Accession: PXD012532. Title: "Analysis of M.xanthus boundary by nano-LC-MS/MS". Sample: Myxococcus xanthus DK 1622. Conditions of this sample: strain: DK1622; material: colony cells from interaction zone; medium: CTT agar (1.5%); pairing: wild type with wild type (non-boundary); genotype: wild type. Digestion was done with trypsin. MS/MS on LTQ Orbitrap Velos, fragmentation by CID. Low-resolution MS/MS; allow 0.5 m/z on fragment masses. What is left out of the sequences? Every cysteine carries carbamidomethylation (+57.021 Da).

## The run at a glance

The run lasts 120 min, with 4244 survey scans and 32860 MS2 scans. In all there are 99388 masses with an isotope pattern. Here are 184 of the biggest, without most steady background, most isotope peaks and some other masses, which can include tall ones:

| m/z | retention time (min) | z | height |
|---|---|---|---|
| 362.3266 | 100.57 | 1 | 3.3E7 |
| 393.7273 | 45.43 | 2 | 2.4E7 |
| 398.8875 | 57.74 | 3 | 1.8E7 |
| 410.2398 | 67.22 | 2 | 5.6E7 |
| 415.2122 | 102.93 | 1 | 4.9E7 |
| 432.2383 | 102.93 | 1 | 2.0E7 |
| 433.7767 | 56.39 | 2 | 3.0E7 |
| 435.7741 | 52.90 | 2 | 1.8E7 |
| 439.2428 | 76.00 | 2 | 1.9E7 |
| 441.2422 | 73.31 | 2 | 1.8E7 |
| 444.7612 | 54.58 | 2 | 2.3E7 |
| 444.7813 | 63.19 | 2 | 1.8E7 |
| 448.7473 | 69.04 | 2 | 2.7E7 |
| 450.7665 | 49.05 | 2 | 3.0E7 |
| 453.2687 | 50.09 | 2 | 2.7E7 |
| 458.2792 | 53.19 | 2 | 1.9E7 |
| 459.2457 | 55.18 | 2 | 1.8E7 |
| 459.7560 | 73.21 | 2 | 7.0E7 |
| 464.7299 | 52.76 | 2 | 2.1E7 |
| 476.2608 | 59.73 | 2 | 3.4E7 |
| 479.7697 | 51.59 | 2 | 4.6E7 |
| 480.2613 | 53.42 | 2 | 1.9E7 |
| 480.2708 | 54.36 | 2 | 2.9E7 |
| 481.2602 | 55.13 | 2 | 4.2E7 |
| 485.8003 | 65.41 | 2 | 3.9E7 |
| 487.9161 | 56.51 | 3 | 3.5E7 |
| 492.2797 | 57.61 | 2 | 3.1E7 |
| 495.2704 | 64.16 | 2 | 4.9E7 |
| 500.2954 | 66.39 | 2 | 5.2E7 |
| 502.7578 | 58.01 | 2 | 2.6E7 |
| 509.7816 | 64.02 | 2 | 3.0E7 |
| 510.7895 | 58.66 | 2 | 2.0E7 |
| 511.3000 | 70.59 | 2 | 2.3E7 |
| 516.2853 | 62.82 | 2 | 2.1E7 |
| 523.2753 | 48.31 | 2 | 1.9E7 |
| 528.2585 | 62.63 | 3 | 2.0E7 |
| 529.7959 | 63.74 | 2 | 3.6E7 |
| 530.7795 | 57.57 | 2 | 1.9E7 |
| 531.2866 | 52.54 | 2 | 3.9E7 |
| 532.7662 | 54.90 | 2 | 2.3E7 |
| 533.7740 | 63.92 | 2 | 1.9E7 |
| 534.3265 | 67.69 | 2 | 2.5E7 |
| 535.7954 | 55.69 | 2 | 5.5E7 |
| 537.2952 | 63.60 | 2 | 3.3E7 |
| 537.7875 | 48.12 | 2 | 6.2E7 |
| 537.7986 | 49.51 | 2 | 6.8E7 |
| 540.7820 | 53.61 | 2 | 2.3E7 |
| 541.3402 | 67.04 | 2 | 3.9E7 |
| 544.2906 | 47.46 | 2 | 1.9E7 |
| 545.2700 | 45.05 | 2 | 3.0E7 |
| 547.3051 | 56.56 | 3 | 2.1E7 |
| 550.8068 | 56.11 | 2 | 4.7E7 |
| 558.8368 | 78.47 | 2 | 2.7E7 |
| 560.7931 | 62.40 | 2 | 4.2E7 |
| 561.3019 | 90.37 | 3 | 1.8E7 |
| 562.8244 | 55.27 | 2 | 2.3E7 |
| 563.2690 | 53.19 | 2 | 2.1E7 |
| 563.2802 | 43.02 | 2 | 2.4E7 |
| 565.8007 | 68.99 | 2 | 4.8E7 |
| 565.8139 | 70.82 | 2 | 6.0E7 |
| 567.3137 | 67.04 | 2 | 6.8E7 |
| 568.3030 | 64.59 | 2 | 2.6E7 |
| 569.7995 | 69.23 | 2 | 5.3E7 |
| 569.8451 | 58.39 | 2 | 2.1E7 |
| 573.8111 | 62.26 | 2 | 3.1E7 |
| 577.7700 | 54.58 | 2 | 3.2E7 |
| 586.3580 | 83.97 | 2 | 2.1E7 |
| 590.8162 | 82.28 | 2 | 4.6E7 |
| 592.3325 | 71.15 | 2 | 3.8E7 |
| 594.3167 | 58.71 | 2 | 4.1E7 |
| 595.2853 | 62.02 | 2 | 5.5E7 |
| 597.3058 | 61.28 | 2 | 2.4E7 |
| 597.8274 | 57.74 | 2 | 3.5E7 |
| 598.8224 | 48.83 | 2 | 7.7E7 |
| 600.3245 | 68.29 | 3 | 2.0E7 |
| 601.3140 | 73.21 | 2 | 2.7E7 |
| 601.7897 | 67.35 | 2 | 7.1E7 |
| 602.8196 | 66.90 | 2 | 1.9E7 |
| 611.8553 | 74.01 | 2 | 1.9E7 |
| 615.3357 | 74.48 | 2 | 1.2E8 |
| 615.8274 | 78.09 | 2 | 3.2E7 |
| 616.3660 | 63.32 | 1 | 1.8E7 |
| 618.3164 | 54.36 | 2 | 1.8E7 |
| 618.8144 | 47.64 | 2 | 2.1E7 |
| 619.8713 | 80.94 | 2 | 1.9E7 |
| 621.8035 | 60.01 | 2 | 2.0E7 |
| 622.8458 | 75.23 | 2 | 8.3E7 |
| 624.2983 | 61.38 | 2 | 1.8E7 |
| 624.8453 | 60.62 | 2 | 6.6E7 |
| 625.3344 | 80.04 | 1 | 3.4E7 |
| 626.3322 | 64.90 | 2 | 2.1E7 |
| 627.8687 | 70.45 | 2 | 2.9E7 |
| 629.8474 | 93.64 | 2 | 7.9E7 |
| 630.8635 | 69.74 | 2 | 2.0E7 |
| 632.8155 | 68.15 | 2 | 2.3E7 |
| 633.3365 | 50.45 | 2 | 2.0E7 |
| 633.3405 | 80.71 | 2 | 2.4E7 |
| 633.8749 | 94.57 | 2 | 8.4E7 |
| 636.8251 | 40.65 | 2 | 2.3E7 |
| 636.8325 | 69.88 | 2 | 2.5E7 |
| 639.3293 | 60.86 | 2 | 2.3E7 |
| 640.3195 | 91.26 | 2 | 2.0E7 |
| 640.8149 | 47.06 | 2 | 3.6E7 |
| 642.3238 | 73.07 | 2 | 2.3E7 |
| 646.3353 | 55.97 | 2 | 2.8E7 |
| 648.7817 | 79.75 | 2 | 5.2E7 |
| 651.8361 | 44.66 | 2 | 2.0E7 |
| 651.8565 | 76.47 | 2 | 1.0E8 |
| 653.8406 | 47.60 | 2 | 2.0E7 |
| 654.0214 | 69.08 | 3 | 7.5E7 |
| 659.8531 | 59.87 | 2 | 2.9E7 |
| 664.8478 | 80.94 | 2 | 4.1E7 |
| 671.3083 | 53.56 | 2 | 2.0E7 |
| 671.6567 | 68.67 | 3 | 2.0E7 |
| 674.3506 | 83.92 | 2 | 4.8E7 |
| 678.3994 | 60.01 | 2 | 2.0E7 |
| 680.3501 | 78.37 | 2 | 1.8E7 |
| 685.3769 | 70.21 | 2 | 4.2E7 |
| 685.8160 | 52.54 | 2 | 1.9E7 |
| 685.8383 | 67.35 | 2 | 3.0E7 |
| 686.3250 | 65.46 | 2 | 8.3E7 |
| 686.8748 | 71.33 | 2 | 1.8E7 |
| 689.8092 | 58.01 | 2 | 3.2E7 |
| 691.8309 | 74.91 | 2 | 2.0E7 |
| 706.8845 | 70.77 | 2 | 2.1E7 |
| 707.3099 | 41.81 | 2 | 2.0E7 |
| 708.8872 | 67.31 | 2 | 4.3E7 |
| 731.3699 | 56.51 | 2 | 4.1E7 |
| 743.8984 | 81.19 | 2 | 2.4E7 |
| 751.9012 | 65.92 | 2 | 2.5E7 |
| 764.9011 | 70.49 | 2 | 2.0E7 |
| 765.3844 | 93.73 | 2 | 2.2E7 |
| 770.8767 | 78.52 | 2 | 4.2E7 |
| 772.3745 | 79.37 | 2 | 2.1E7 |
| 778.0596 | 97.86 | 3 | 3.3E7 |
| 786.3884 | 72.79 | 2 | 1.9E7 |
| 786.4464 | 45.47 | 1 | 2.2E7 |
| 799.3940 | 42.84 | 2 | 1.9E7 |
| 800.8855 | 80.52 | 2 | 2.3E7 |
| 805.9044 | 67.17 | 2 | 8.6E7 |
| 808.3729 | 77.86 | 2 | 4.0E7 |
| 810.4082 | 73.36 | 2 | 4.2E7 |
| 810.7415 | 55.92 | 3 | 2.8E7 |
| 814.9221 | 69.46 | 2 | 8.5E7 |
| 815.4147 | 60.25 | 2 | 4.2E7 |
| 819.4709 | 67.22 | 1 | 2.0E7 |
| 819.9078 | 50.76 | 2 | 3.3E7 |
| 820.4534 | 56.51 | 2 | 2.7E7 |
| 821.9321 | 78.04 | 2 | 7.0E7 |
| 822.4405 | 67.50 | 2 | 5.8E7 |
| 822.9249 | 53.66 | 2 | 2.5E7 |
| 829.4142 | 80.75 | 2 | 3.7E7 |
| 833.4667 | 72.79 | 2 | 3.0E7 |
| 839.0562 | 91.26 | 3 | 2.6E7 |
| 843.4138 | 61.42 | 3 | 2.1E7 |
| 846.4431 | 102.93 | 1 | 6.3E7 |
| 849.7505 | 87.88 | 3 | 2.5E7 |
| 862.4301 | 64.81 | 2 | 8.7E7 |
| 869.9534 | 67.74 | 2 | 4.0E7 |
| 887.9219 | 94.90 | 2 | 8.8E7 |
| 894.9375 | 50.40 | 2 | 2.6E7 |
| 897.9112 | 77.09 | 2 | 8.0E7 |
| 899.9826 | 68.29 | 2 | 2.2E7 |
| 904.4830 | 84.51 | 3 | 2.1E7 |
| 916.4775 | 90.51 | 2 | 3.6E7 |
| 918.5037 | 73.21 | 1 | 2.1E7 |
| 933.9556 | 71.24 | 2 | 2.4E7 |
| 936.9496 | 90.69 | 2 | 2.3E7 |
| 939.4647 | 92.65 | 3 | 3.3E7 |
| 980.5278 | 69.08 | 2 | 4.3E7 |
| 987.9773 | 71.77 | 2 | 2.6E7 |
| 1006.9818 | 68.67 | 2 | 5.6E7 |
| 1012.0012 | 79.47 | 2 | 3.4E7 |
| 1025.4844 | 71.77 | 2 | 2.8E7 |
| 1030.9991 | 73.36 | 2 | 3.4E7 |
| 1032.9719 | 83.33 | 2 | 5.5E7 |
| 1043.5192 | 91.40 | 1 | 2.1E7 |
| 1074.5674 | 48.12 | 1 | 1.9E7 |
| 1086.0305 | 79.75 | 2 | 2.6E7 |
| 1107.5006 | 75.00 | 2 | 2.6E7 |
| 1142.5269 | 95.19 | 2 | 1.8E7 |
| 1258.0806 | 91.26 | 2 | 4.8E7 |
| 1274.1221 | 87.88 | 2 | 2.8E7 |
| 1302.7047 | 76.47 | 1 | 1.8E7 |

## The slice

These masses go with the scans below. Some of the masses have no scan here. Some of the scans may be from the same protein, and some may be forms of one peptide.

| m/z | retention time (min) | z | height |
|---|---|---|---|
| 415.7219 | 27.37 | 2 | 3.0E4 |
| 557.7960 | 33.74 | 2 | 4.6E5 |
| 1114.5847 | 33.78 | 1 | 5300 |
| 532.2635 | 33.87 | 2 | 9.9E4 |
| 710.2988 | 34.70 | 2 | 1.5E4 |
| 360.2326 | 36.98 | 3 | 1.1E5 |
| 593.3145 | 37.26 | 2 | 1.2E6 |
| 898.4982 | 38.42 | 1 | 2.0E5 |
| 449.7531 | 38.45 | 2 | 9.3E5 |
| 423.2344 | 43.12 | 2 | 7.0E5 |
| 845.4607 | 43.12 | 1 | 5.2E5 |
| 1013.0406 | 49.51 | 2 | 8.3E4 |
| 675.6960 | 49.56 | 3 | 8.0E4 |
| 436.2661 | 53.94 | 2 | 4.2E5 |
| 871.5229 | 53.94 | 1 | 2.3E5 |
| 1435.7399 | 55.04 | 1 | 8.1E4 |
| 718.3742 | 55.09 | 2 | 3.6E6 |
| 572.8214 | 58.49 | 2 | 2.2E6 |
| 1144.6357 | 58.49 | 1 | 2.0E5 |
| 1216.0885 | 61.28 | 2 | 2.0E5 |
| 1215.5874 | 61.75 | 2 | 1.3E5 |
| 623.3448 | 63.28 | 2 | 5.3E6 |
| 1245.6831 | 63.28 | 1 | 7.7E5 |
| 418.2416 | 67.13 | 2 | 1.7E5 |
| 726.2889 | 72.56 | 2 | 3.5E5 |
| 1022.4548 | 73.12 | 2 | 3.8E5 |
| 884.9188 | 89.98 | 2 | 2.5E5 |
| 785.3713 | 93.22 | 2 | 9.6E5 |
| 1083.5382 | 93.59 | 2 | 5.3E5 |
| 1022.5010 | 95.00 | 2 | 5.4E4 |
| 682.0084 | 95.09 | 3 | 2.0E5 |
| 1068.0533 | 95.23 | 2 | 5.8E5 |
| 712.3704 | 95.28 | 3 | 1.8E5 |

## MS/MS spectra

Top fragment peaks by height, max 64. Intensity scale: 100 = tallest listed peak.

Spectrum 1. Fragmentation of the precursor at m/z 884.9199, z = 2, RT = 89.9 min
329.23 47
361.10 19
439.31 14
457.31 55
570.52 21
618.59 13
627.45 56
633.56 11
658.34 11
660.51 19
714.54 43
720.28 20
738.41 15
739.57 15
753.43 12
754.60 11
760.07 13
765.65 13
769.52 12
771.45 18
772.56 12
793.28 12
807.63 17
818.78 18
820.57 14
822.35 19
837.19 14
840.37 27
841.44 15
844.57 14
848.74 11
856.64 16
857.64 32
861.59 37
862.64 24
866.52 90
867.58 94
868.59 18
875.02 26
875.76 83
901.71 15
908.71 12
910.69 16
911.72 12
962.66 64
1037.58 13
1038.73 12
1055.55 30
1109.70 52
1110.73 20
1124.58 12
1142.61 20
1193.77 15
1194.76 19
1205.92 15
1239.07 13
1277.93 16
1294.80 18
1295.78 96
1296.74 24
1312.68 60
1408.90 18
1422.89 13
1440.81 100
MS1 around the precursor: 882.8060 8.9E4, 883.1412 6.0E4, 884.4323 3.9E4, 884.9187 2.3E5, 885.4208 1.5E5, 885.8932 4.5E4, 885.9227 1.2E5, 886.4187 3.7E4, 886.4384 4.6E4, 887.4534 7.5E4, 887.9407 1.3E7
Possible peptides:
1. NDMLGEFTFSGIQPGR (0.99)
Source protein: Hsp70 family protein (HNV28_31390, A0A4Y6CB48)
Labelled peaks: y3 329.23, b3 361.10, y4-18 439.31, y4 or b4-17 457.31, y5 570.52, y6 627.45, b6 660.51, y7 714.54, y8-17 844.57, y8 861.59, y8+i 862.64, precursor-18(2+) 875.76, y9 962.66, b9-18 1037.58, b9 1055.55, y10 1109.70, y10+i 1110.73, b10-18 1124.58, b10 1142.61, b12-18 1294.80, y12 1295.78, y12+i 1296.74, b12 1312.68, y13 1408.90, b13 1440.81

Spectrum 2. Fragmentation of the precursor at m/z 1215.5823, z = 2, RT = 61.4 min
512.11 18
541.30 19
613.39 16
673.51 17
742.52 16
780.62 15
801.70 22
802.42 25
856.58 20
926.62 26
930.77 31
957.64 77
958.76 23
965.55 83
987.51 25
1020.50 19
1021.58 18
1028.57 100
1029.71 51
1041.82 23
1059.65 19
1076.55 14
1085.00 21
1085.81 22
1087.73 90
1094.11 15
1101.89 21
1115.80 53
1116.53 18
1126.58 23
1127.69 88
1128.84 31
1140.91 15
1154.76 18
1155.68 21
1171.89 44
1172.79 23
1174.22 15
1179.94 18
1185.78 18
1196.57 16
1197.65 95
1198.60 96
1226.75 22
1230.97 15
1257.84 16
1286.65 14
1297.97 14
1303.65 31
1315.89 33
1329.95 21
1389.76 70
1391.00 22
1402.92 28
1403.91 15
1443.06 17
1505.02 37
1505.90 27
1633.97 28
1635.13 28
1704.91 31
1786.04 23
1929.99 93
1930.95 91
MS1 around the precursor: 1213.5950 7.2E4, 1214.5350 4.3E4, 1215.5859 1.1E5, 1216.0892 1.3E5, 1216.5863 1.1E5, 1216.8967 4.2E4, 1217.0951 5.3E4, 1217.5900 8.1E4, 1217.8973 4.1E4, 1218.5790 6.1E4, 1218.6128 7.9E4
Possible peptides:
1. MLQQPQAEDYVVATNETHTVR (0.99)
Source protein: GDP-mannose 4,6-dehydratase (gmd, Q1D1J6)
Labelled peaks: y5 613.39, y6 742.52, b7-17 780.62, y7 856.58, b8 926.62, y8 957.64, y8+i 958.76, y17(2+) 965.55, y9 1028.57, y9+i 1029.71, y10 1127.69, y10+i 1128.84, y11 1226.75, b11-17 1286.65, b11 1303.65, y12 1389.76, b12 1402.92, b12+i 1403.91, y13 1505.02, y13+i 1505.90, y14 1633.97, y14+i 1635.13, y15 1704.91, y17 1929.99, y17+i 1930.95

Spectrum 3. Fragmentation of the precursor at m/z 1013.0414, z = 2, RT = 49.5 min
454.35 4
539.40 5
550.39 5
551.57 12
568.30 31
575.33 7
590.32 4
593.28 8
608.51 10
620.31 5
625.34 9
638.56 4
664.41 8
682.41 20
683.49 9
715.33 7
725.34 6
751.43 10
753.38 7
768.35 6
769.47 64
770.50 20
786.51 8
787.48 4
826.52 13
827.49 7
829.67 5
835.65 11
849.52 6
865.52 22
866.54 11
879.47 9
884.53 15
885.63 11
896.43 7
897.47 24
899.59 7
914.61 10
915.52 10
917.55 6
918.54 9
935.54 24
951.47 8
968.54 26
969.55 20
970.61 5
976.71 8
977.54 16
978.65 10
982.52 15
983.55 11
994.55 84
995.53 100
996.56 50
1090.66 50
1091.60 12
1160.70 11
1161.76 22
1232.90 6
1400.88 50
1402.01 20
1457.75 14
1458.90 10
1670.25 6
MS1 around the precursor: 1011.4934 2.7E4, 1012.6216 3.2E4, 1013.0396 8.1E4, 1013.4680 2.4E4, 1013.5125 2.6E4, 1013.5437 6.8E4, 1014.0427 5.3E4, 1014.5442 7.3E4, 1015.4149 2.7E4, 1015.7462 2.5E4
Possible peptides:
1. VANAPTAPAAAPGAPAEPPVQK (0.90)
Source protein: DSBA-like thioredoxin domain protein (MXAN_3206, Q1D7G6)
Labelled peaks: y4-17 454.35, y5-18 550.39, y5 568.30, b7 625.34, y7-17 751.43, y7 768.35, y18(2+) 835.65, y8 865.52, y8+i 866.54, b11-18 917.55, b11-17 or y9-18 918.54, b11 935.54, y11 1090.66, y11+i 1091.60, b14 1160.70, y12 1161.76, y15 1400.88, y15+i 1402.01, b17 1457.75, b17+i 1458.90

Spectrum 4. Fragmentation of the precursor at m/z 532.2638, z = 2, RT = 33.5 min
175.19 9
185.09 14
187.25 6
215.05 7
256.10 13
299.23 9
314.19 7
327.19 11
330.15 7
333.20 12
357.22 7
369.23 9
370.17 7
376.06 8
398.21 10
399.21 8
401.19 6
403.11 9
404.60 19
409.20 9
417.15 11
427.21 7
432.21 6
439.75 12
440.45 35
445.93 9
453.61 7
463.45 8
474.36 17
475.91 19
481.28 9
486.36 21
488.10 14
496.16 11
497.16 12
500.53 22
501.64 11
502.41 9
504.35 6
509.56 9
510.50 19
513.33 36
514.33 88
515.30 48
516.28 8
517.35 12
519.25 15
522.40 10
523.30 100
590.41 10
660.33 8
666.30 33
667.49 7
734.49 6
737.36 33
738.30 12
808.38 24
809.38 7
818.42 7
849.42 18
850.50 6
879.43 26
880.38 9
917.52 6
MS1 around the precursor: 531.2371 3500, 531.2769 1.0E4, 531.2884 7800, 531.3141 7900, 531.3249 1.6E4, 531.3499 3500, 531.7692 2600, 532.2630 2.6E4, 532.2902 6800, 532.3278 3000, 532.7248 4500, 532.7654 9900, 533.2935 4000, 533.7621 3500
Possible peptides:
1. LAAAAM[Oxidation]DATGR (0.99)
Source protein: ATP synthase subunit c (atpE, Q1DF99)
Labelled peaks: y1 175.19, b2 185.09, y2-17 215.05, b3 256.10, a4 299.23, b4 327.19, y3 333.20, y7(2+) 369.23, b5 398.21, y9(2+) 440.45, y10(2+) 475.91, y5 519.25, precursor-18(2+) 523.30, b7 660.33, y6 666.30, y6+i 667.49, y7 737.36, y7+i 738.30, y8 808.38, y8+i 809.38, y9 879.43, y9+i 880.38

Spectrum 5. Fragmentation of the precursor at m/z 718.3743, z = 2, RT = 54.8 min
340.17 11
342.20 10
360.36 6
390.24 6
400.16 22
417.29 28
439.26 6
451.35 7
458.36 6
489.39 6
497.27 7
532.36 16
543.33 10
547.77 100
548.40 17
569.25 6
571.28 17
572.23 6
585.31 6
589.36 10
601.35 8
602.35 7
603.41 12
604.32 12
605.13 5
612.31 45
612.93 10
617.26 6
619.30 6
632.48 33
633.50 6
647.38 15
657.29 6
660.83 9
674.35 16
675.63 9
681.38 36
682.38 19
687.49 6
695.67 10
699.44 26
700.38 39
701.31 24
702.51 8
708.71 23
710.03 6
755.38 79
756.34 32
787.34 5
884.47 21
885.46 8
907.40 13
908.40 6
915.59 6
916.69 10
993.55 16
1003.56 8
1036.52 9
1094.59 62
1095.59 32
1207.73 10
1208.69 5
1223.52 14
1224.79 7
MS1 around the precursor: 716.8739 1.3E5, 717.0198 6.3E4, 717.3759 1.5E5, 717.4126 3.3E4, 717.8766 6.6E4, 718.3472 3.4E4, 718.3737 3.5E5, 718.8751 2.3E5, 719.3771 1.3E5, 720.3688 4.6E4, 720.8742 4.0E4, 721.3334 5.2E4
Possible peptides:
1. VIEPIEPEEPAGR (0.99)
Source protein: Conserved domain protein (MXAN_5724, Q1D0G1)
Labelled peaks: b3 342.20, y4 400.16, b4 439.26, y10(2+) 547.77, y11(2+) 612.31, b6 681.38, b6+i 682.38, y7 755.38, y7+i 756.34, y8 884.47, y8+i 885.46, b8 907.40, b8+i 908.40, b9 1036.52, y10 1094.59, y10+i 1095.59, y11 1223.52

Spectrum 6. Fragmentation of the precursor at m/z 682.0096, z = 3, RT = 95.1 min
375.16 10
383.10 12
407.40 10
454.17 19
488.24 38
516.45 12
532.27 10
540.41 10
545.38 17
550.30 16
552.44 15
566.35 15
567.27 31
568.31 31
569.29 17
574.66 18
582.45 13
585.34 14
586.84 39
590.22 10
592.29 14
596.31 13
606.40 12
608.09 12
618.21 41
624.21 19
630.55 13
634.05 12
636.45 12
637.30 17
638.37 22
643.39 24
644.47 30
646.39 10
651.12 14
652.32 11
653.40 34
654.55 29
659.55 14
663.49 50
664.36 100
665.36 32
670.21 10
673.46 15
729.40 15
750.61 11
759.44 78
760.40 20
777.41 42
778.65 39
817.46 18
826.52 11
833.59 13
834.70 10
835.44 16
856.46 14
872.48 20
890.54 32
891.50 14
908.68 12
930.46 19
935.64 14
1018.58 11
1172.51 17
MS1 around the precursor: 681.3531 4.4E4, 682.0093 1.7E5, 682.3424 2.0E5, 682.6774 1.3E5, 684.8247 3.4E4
Possible peptides:
1. AMGGEVSNALNQIDGVLEAR (0.90)
Source protein: Type III secretion apparatus lipoprotein, YscJ/HrcJ family (MXAN_2439, Q1D9L4)
Labelled peaks: y3 375.16, y4 488.24, b6 545.38, b12(2+) 586.84, b13(2+) 643.39, y6 644.47, b15(2+) or b8-17 729.40, y14(2+) 750.61, y7 759.44, y7+i 760.40, b9 817.46, b17(2+) 835.44, y8 872.48, b10 930.46, b19(2+) 935.64, b12 1172.51

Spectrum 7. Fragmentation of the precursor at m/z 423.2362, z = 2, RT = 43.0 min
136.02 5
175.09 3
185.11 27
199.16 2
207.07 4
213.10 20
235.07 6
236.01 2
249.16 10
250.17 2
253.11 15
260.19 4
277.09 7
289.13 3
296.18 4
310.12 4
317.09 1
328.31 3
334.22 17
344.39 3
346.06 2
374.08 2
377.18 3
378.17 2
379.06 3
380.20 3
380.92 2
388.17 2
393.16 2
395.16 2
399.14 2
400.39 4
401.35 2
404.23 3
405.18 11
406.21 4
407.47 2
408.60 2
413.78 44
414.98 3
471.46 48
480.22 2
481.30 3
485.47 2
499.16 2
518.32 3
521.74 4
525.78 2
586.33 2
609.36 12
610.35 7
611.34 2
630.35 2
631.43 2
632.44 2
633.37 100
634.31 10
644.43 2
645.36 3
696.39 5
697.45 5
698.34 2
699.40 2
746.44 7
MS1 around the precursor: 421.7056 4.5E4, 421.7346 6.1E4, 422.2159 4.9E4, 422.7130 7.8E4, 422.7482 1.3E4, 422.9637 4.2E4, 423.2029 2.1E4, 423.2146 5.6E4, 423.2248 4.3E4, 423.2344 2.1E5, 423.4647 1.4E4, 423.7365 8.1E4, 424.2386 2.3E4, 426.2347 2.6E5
Possible peptides:
1. VIDEELK (0.95)
Source protein: DSBA-like thioredoxin domain protein (MXAN_3206, Q1D7G6)
Labelled peaks: a2 185.11, b2 213.10, y2 260.19, b3-18 310.12, b3 328.31, precursor-18(2+) 413.78, y4 518.32, y5 633.37, y5+i 634.31, y6 746.44

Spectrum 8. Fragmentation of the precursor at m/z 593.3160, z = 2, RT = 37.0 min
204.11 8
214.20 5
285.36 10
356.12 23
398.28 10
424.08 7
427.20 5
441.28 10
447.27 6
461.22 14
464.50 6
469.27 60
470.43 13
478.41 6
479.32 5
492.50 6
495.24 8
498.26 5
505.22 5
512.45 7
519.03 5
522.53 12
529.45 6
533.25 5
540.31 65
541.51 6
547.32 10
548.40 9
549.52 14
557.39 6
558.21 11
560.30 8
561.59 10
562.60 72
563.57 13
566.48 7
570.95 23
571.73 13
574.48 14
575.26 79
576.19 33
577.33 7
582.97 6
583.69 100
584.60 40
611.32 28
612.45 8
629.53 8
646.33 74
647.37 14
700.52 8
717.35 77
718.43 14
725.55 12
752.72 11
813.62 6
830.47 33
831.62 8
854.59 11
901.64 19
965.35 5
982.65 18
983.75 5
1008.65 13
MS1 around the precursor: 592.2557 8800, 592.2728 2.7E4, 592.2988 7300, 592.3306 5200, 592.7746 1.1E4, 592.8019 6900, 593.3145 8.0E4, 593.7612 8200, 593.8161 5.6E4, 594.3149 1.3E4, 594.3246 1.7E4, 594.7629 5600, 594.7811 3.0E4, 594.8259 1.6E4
Possible peptides:
1. AAAAALAANEQGK (0.99)
Source protein: DSBA-like thioredoxin domain protein (MXAN_3206, Q1D7G6)
Labelled peaks: y2 204.11, b3 214.20, b5 356.12, a6 441.28, y4 461.22, b6 469.27, b6+i 470.43, y11(2+) 522.53, b7 540.31, y5-17 558.21, y5 575.26, y5+i 576.19, b8 611.32, b8+i 612.45, y6 646.33, y6+i 647.37, y7 717.35, y7+i 718.43, y8 830.47, y8+i 831.62

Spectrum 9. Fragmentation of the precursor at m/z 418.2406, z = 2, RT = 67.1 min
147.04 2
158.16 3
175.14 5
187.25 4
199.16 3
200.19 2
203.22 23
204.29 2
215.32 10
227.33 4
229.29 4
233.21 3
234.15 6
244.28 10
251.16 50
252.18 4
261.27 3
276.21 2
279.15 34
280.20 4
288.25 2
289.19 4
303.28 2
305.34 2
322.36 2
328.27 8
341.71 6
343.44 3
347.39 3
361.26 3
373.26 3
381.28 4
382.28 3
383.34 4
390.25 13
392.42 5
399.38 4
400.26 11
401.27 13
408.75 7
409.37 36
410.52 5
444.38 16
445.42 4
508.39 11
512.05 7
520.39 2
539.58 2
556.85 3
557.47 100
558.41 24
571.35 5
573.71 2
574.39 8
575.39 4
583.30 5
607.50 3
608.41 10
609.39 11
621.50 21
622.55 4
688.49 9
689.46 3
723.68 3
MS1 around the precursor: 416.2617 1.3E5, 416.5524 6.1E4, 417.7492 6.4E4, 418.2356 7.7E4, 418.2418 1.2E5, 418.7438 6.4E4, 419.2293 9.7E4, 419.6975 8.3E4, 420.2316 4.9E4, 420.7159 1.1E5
Possible peptides:
1. FMITVPK (0.98)
Source protein: Type III secretion apparatus lipoprotein, YscJ/HrcJ family (MXAN_2439, Q1D9L4)
Labelled peaks: y2 244.28, a2 251.16, b2-18 261.27, b2 279.15, y3 343.44, b3 392.42, precursor-18(2+) 409.37, y4 444.38, y4+i 445.42, y5 557.47, y5+i 558.41, b5-18 574.39, b5-18+i 575.39, y6 688.49, b6 689.46

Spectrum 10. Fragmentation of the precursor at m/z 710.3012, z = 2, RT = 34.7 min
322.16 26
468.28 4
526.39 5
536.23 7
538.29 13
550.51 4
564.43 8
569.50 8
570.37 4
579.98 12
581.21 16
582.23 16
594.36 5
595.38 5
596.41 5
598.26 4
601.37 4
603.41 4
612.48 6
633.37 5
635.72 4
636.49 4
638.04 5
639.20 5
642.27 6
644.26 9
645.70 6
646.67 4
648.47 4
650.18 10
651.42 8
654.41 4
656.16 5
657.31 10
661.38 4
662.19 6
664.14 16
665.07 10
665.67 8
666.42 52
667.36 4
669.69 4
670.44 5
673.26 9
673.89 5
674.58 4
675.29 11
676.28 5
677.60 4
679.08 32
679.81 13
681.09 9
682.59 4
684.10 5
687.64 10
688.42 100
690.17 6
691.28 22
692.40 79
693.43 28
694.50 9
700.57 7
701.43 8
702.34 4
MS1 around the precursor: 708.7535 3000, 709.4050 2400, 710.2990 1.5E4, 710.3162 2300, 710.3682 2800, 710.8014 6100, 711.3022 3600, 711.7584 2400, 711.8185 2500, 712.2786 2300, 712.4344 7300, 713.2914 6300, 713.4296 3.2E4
Possible peptides: unknown

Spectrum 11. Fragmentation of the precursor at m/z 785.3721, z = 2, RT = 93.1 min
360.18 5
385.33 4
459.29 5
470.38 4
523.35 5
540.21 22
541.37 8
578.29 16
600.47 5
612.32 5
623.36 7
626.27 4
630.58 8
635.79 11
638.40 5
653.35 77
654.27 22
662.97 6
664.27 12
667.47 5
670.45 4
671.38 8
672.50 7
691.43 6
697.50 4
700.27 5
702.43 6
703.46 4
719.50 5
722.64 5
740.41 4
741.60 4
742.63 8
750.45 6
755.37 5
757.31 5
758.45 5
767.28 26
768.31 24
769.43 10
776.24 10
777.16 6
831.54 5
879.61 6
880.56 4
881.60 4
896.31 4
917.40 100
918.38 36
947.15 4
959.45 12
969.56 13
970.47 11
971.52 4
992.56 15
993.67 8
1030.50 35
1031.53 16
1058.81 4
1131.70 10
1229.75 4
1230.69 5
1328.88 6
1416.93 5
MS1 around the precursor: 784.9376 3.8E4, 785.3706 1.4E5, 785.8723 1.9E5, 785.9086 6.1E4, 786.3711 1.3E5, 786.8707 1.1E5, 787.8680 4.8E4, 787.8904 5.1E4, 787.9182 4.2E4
Possible peptides:
1. LDPDVLPELPEMSD (0.90)
Source protein: DNA-binding protein (MXAN_4336, Q1D4B3)
Labelled peaks: b5 540.21, b5+i 541.37, y5 578.29, b6 653.35, b6+i 654.27, y6 691.43, b7 750.45, precursor-18(2+) 776.24, y8 917.40, y8+i 918.38, b9 992.56, b9+i 993.67, y9 1030.50, y9+i 1031.53

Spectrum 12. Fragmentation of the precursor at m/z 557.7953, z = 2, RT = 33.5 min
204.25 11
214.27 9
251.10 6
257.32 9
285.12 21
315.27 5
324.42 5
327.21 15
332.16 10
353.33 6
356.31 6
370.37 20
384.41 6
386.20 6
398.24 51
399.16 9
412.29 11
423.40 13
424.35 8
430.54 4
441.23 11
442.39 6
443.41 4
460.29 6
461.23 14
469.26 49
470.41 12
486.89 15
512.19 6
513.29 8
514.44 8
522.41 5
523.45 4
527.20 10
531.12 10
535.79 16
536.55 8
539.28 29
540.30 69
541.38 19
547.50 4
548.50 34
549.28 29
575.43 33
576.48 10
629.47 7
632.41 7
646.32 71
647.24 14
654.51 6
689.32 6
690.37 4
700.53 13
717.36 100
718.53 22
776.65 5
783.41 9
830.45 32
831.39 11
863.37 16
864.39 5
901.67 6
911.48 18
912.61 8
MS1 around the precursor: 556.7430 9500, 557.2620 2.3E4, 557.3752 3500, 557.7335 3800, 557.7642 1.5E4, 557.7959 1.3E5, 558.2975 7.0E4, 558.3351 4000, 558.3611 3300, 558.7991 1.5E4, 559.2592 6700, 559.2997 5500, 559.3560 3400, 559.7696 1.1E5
Against scan 8, the neutral mass is about 71.04 Da lighter. Shared peaks include scan 8's b3, y2, y4, y5, y6, y7 and y8. Shifted by that mass, divided by the ion's charge: scan 8's b5 to 285.12 (b4 here), b6 to 398.24 (b5 here), b7 to 469.26 (b6 here), b8 to 540.30 (b7 here), y11(2+) to 486.89 (y10(2+) here).
Possible peptides:
1. AAAALAANEQGK (0.99)
Source protein: DSBA-like thioredoxin domain protein (MXAN_3206, Q1D7G6)
Labelled peaks: y2 204.25, b3 214.27, b4 285.12, y3 332.16, b5 398.24, b5+i 399.16, y4 461.23, b6 469.26, b6+i 470.41, y10(2+) 486.89, b7 540.30, b7+i 541.38, precursor-18(2+) 548.50, y5 575.43, y5+i 576.48, y6 646.32, y6+i 647.24, y7 717.36, y7+i 718.53, b9 783.41, y8 830.45, y8+i 831.39, b10 911.48, b10+i 912.61

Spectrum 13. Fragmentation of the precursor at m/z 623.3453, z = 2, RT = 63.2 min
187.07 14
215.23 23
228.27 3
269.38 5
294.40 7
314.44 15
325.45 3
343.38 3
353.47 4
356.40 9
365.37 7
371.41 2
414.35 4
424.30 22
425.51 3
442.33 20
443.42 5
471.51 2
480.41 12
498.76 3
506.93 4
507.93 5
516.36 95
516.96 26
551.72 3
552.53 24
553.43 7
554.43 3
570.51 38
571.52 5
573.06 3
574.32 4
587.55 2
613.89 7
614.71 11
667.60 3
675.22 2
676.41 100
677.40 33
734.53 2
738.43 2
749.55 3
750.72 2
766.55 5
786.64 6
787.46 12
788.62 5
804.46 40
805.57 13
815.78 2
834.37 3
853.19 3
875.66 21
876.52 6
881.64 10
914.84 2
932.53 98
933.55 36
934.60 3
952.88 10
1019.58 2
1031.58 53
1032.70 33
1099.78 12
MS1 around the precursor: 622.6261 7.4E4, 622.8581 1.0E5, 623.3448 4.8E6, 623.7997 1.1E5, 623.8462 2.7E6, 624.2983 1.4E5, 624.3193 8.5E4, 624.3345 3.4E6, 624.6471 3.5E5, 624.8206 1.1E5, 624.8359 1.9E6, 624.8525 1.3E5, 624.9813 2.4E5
Possible peptides:
1. TLVGAQPVDAFK (0.99)
Source protein: DSBA-like thioredoxin domain protein (MXAN_3206, Q1D7G6)
Labelled peaks: a2 187.07, b2 215.23, y2 294.40, b3 314.44, a4 343.38, b4-18 353.47, y3 365.37, b4 371.41, a5 414.35, b5-18 424.30, b5 442.33, b5+i 443.42, y4 480.41, y10(2+) 516.36, b6-18 552.53, b6 570.51, b6+i 571.52, y11(2+) 573.06, precursor-18(2+) 614.71, b7 667.60, y6 676.41, y6+i 677.40, b8-17 749.55, b8 766.55, y7-18 786.64, y7-17 787.46, y7-17+i 788.62, y7 804.46, y7+i 805.57, y8 875.66, y8+i 876.52, b9 881.64, y9 932.53, y9+i 933.55, b10 952.88, y10 1031.58, y10+i 1032.70, b11 1099.78

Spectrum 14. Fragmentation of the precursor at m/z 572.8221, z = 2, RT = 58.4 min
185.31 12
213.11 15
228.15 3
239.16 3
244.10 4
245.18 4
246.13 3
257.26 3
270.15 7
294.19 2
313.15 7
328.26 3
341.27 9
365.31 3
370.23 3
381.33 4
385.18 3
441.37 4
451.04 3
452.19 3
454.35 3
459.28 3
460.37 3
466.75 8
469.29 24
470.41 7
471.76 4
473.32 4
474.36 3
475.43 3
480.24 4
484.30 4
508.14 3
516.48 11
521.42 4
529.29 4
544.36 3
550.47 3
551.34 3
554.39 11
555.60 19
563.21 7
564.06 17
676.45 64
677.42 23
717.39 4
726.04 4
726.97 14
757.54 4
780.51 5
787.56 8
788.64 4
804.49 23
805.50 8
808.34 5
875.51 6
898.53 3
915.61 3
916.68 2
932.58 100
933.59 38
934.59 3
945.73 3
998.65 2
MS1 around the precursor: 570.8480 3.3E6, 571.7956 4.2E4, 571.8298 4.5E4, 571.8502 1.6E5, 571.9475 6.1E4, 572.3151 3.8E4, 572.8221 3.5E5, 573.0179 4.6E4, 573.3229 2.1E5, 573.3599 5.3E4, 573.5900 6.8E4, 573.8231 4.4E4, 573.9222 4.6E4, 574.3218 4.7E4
Against scan 13, this peptide measures about 101.05 Da lighter. Recurring here: scan 13's y2, y3, y4, y6, y7, y8, y9 and y10(2+). Shifted by that mass: scan 13's b3 to 213.11 (b2 here), b4 to 270.15 (b3 here), b5 to 341.27 (b4 here), b6 to 469.29 (b5 here), b9 to 780.51 (b8 here).
Possible peptides:
1. LVGAQPVDAFK (0.99)
Source protein: DSBA-like thioredoxin domain protein (MXAN_3206, Q1D7G6)
Labelled peaks: a2 185.31, b2 213.11, b3 270.15, y2 294.19, b4 341.27, y3 365.31, a5 441.37, y9(2+) 466.75, b5 469.29, b5+i 470.41, y4 480.24, y10(2+) 516.48, precursor-18(2+) 564.06, y6 676.45, y6+i 677.42, b8 780.51, y7 804.49, y7+i 805.50, y8 875.51, y9 932.58, y9+i 933.59, b10 998.65

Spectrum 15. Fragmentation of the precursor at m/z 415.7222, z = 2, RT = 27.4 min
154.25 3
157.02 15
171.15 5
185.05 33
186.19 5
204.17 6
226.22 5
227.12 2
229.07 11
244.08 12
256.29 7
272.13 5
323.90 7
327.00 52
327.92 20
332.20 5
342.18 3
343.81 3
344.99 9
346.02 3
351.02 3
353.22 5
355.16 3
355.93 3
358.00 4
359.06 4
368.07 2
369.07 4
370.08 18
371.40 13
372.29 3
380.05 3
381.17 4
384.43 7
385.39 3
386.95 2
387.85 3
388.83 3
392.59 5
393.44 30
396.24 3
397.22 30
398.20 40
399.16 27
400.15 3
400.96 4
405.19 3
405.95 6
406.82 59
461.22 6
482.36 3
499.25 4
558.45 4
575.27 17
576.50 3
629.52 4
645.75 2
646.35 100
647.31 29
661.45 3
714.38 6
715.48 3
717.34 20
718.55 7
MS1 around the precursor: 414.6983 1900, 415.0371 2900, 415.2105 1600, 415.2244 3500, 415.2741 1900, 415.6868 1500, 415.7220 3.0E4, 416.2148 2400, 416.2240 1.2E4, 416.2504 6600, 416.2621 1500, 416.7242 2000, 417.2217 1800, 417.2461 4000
Against scan 12, the neutral mass is about 284.15 Da lighter. Recurring here: that scan's y2, y3, y4, y5, y6 and y7. Moved by the same mass: that scan's b6 to 185.05 (b2 here), b7 to 256.29 (b3 here), b9 to 499.25 (b5 here).
Possible peptides:
1. LAANEQGK (0.99)
Source protein: DSBA-like thioredoxin domain protein (MXAN_3206, Q1D7G6)
Labelled peaks: a2 157.02, b2 185.05, y2 204.17, b3 256.29, y3 332.20, b4-17 353.22, b4 370.08, precursor-18(2+) 406.82, y4 461.22, b5 499.25, y5 575.27, y6 646.35, y6+i 647.31, y7 717.34

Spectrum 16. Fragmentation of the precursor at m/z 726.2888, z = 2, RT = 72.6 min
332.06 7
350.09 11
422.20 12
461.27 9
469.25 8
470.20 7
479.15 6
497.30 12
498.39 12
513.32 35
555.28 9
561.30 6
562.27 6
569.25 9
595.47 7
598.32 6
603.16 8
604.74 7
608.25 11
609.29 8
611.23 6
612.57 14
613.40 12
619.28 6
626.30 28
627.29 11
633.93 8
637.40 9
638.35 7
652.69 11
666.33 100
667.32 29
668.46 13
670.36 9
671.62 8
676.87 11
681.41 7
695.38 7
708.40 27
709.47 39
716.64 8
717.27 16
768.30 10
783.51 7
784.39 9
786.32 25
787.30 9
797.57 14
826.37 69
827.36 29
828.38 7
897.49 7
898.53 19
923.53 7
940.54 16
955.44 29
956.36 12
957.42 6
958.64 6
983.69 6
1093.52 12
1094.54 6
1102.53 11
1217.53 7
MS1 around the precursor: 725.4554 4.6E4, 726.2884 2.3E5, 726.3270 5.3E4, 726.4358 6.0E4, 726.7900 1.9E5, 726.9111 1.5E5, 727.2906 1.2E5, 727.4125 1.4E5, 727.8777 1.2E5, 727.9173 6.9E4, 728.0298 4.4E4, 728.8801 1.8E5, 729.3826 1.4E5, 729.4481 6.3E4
Possible peptides:
1. FSDFECPFCSR (0.99)
Source protein: DSBA-like thioredoxin domain protein (MXAN_3206, Q1D7G6)
Labelled peaks: b3-18 332.06, b3 350.09, y3 422.20, a4 469.25, b4-18 479.15, b4 497.30, y4 569.25, a5 598.32, b5-18 608.25, b5 626.30, b5+i 627.29, y5 666.33, y5+i 667.32, precursor-18(2+) 717.27, b6-18 768.30, b6 786.32, b6+i 787.30, y6 826.37, y6+i 827.36, y7 955.44, y7+i 956.36, y8 1102.53, y9 1217.53

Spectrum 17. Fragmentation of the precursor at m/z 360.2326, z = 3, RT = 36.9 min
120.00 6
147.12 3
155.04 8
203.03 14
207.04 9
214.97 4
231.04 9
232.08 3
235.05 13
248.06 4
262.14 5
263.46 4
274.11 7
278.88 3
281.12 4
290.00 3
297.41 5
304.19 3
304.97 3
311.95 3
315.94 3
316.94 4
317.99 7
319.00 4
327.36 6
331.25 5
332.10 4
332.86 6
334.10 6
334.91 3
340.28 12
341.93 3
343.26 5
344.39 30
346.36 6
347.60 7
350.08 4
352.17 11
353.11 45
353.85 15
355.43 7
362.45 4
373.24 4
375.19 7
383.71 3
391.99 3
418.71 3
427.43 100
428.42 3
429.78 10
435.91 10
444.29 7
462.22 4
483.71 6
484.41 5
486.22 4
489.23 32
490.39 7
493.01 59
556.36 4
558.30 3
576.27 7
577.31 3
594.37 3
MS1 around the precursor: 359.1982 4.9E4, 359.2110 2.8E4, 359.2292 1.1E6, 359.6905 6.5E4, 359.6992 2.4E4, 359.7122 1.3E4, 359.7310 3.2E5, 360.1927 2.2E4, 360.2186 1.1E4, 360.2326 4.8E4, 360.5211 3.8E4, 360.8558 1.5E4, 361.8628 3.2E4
Possible peptides: not identified

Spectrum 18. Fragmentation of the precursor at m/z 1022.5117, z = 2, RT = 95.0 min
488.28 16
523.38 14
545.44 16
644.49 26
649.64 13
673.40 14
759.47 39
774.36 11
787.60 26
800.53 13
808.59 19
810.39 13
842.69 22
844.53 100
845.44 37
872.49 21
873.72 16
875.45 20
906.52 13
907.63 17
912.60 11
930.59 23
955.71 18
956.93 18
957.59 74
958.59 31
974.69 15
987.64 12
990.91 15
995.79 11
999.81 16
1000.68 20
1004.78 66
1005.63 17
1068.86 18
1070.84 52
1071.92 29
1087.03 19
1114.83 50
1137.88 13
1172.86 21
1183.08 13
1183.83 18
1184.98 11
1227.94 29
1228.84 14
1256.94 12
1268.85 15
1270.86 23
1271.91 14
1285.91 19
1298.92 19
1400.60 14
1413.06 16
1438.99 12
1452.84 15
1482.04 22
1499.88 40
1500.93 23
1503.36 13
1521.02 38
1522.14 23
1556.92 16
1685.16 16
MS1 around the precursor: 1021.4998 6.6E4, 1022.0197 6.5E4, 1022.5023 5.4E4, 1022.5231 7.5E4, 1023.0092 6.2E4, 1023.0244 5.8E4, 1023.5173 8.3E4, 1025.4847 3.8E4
The same neutral mass as scan 6, at another charge and at about the same time. Shared peaks include that scan's b6, b10, b12, y4, y6, y7 and y8.
Possible peptides:
1. AMGGEVSNALNQIDGVLEAR (0.99)
Source protein: Type III secretion apparatus lipoprotein, YscJ/HrcJ family (MXAN_2439, Q1D9L4)
Labelled peaks: y4 488.28, b6 545.44, y6 644.49, y7 759.47, b9-17 800.53, y8 872.49, b10 930.59, y9 1000.68, y10 1114.83, b12 1172.86, y11 1227.94, y11+i 1228.84, b13-17 1268.85, b13 1285.91, y12 1298.92, b14 1400.60, y13 1413.06, y14 1499.88, y14+i 1500.93, b16 1556.92

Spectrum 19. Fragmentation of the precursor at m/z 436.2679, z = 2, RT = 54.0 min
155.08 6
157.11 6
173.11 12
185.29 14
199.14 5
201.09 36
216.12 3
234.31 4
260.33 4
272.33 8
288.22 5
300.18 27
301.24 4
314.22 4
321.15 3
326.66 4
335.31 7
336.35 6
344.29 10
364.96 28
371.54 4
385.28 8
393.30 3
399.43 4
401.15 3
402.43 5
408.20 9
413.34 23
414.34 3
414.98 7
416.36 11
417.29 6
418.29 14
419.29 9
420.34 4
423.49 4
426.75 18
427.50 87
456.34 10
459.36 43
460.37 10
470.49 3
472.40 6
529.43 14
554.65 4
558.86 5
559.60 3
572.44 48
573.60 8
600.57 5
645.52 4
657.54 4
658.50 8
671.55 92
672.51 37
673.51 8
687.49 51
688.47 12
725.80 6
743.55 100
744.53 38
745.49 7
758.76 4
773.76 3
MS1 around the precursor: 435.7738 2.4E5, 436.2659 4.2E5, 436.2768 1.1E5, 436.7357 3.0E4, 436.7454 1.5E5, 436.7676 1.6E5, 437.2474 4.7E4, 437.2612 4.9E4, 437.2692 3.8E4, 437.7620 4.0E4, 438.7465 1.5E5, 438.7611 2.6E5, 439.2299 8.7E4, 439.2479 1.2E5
Possible peptides:
1. AEVLGAALK (0.90)
Source protein: DNA-binding protein (MXAN_4336, Q1D4B3)
Labelled peaks: a2 173.11, b2 201.09, y2 260.33, a3 272.33, b3 300.18, y3-17 314.22, y4-17 or a4 385.28, b4 413.34, b4+i 414.34, precursor-18(2+) 427.50, y5 459.36, y5+i 460.37, y6 572.44, y6+i 573.60, y7 671.55, y7+i 672.51

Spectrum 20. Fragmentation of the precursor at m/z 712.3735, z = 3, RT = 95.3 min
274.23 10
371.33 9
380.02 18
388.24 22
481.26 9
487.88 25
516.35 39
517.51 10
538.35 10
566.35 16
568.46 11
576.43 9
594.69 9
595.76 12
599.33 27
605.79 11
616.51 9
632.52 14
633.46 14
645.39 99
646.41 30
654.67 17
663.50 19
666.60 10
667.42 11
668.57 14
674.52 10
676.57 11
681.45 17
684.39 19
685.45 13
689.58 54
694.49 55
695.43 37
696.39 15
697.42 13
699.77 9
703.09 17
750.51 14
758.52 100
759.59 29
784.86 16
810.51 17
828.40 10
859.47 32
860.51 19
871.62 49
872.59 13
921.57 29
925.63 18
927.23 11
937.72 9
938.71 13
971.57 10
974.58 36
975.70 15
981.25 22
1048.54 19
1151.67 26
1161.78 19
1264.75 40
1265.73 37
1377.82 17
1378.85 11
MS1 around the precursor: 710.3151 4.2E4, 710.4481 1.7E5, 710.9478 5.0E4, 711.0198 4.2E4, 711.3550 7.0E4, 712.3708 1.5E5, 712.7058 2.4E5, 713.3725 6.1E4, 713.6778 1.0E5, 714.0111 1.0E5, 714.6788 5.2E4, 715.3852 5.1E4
Possible peptides:
1. FFVSSIEDPELILEQNVR (0.99)
Source protein: PspA/IM30 family protein (MXAN_5703, Q1D0I2)
Labelled peaks: y2 274.23, y3-17 371.33, y6(2+) 380.02, y3 388.24, b4 481.26, y4 516.35, y4+i 517.51, b5 568.46, b10(2+) 576.43, y10(2+) 605.79, y5 645.39, y5+i 646.41, y11(2+) or b6-18 663.50, b6 681.45, b12(2+) 689.58, y6 758.52, y6+i 759.59, y13(2+) 784.86, b7 810.51, y7 871.62, y7+i 872.59, b8 925.63, b17(2+) 981.25, b10 1151.67, b11 1264.75, b11+i 1265.73, b12 1377.82, b12+i 1378.85

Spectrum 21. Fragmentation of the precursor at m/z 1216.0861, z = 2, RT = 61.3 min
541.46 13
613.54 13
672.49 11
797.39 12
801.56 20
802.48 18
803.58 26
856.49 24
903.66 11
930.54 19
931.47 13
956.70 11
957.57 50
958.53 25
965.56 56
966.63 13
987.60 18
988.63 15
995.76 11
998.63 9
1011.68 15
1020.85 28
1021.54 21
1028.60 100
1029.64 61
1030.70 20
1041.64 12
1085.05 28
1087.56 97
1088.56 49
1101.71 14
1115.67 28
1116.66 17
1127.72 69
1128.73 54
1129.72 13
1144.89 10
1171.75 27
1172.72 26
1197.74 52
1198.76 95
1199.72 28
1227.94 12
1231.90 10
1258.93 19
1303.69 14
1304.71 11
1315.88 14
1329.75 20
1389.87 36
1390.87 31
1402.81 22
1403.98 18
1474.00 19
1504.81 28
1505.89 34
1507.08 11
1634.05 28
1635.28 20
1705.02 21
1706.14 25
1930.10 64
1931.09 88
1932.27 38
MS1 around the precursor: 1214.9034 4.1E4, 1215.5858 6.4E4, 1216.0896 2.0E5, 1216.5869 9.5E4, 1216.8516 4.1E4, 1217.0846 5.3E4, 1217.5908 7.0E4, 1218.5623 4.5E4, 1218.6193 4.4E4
Possible peptides:
1. MLQQPQAEDYVVATNETHTVR as its M+1 isotope (0.90)
Source protein: GDP-mannose 4,6-dehydratase (gmd, Q1D1J6)
Labelled peaks: y5 613.54, b7 797.39, y7 856.49, y17-18(2+) 956.70, y8 957.57, y8+i 958.53, y17(2+) 965.56, y9-17 1011.68, y9 1028.60, y9+i 1029.64, b9 1041.64, y10 1127.72, y10+i 1128.73, b11 1303.69, b11+i 1304.71, y12 1389.87, y12+i 1390.87, b12 1402.81, b12+i 1403.98, y13 1504.81, y14 1634.05, y15 1705.02, y15+i 1706.14, y17 1930.10, y17+i 1931.09

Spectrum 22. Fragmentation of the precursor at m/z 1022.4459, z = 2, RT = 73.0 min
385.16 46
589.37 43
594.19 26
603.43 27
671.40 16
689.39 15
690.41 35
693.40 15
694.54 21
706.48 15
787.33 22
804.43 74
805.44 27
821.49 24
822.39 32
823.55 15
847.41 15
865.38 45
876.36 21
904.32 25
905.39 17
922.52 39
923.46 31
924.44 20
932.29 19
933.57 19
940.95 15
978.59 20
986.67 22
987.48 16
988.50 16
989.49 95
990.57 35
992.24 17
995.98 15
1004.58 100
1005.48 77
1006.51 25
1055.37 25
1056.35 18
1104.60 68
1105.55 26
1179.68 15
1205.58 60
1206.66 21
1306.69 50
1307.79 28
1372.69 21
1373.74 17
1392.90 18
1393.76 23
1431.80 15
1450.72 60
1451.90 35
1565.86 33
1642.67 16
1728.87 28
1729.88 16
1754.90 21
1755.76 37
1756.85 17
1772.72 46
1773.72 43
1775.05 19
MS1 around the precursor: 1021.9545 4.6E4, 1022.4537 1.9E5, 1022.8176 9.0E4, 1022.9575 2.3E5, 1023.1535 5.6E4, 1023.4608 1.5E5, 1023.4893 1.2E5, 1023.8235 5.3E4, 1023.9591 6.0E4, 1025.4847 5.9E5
Possible peptides: unassigned

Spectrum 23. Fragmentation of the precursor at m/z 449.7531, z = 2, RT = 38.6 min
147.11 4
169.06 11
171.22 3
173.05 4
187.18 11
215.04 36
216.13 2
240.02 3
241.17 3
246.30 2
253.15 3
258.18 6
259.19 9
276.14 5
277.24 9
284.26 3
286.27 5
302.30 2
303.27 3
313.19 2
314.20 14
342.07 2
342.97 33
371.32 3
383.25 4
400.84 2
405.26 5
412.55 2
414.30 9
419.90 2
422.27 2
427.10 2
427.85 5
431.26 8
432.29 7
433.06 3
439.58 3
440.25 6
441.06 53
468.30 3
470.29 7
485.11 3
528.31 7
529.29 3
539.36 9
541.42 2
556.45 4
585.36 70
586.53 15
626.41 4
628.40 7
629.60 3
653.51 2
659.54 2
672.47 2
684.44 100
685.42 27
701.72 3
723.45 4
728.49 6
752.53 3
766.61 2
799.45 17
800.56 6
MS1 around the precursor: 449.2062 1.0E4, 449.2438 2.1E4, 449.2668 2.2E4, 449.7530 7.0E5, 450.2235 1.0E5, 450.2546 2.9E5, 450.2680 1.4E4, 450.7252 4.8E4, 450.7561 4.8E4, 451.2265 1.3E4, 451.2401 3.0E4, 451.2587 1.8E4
Possible peptides:
1. VDVGNAPVK (0.99)
Source protein: DSBA-like thioredoxin domain protein (MXAN_3206, Q1D7G6)
Labelled peaks: y1 147.11, a2 187.18, b2 215.04, y2 246.30, a3 286.27, b3 314.20, y7(2+) 342.97, b4 371.32, y4 414.30, precursor-18(2+) 441.06, b5-17 468.30, b6-17 539.36, y6 585.36, y6+i 586.53, y7 684.44, y7+i 685.42, b8 752.53, y8 799.45, y8+i 800.56

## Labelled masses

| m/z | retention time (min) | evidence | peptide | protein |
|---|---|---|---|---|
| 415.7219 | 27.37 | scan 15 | LAANEQGK | DSBA-like thioredoxin domain protein (Q1D7G6) |
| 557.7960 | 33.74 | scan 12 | AAAALAANEQGK | DSBA-like thioredoxin domain protein (Q1D7G6) |
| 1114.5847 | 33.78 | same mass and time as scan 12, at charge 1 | AAAALAANEQGK | DSBA-like thioredoxin domain protein (Q1D7G6) |
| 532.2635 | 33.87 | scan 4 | LAAAAM[Oxidation]DATGR | atpE |
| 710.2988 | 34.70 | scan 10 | no label | - |
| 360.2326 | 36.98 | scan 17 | no label | - |
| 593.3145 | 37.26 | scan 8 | AAAAALAANEQGK | DSBA-like thioredoxin domain protein (Q1D7G6) |
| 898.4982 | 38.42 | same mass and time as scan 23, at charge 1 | VDVGNAPVK | DSBA-like thioredoxin domain protein (Q1D7G6) |
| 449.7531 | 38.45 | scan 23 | VDVGNAPVK | DSBA-like thioredoxin domain protein (Q1D7G6) |
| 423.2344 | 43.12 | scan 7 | VIDEELK | DSBA-like thioredoxin domain protein (Q1D7G6) |
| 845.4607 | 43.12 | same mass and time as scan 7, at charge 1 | VIDEELK | DSBA-like thioredoxin domain protein (Q1D7G6) |
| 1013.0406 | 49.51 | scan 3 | VANAPTAPAAAPGAPAEPPVQK | DSBA-like thioredoxin domain protein (Q1D7G6) |
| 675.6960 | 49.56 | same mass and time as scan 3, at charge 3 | VANAPTAPAAAPGAPAEPPVQK | DSBA-like thioredoxin domain protein (Q1D7G6) |
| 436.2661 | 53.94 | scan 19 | AEVLGAALK | DNA-binding protein (Q1D4B3) |
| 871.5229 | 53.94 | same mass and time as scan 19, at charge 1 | AEVLGAALK | DNA-binding protein (Q1D4B3) |
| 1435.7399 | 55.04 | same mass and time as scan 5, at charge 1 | VIEPIEPEEPAGR | Conserved domain protein (Q1D0G1) |
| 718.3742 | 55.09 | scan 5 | VIEPIEPEEPAGR | Conserved domain protein (Q1D0G1) |
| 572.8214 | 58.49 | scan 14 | LVGAQPVDAFK | DSBA-like thioredoxin domain protein (Q1D7G6) |
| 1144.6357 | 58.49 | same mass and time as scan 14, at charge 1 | LVGAQPVDAFK | DSBA-like thioredoxin domain protein (Q1D7G6) |
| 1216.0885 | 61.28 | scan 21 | MLQQPQAEDYVVATNETHTVR as its M+1 isotope | gmd |
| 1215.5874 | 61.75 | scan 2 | MLQQPQAEDYVVATNETHTVR | gmd |
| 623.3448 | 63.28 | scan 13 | TLVGAQPVDAFK | DSBA-like thioredoxin domain protein (Q1D7G6) |
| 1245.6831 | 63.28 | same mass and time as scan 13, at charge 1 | TLVGAQPVDAFK | DSBA-like thioredoxin domain protein (Q1D7G6) |
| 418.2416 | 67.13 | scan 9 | FMITVPK | Type III secretion apparatus lipoprotein, YscJ/HrcJ family (Q1D9L4) |
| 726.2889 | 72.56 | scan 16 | FSDFECPFCSR | DSBA-like thioredoxin domain protein (Q1D7G6) |
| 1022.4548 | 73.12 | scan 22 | no label | - |
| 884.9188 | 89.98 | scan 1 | NDMLGEFTFSGIQPGR | Hsp70 family protein (A0A4Y6CB48) |
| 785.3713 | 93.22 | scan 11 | LDPDVLPELPEMSD | DNA-binding protein (Q1D4B3) |
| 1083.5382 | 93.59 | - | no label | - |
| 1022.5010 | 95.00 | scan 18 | AMGGEVSNALNQIDGVLEAR | Type III secretion apparatus lipoprotein, YscJ/HrcJ family (Q1D9L4) |
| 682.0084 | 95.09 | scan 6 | AMGGEVSNALNQIDGVLEAR | Type III secretion apparatus lipoprotein, YscJ/HrcJ family (Q1D9L4) |
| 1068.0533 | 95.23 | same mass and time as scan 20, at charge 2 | FFVSSIEDPELILEQNVR | PspA/IM30 family protein (Q1D0I2) |
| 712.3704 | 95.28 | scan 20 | FFVSSIEDPELILEQNVR | PspA/IM30 family protein (Q1D0I2) |

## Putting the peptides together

- Scans 3, 7, 8, 12, 13, 14, 15, 16 and 23: 9 peptides of DSBA-like thioredoxin domain protein (MXAN_3206, Q1D7G6). These scans cover residues 353-383, 395-405, 439-451, 522-533 and 535-541 of its 551 residues.
- Scans 6, 9 and 18: 2 peptides of Type III secretion apparatus lipoprotein, YscJ/HrcJ family (MXAN_2439, Q1D9L4). These scans cover residues 61-67 and 112-131 of its 272 residues.
- Scans 11 and 19: 2 peptides of DNA-binding protein (MXAN_4336, Q1D4B3). These scans cover residues 22-30 and 78-91 of its 91 residues.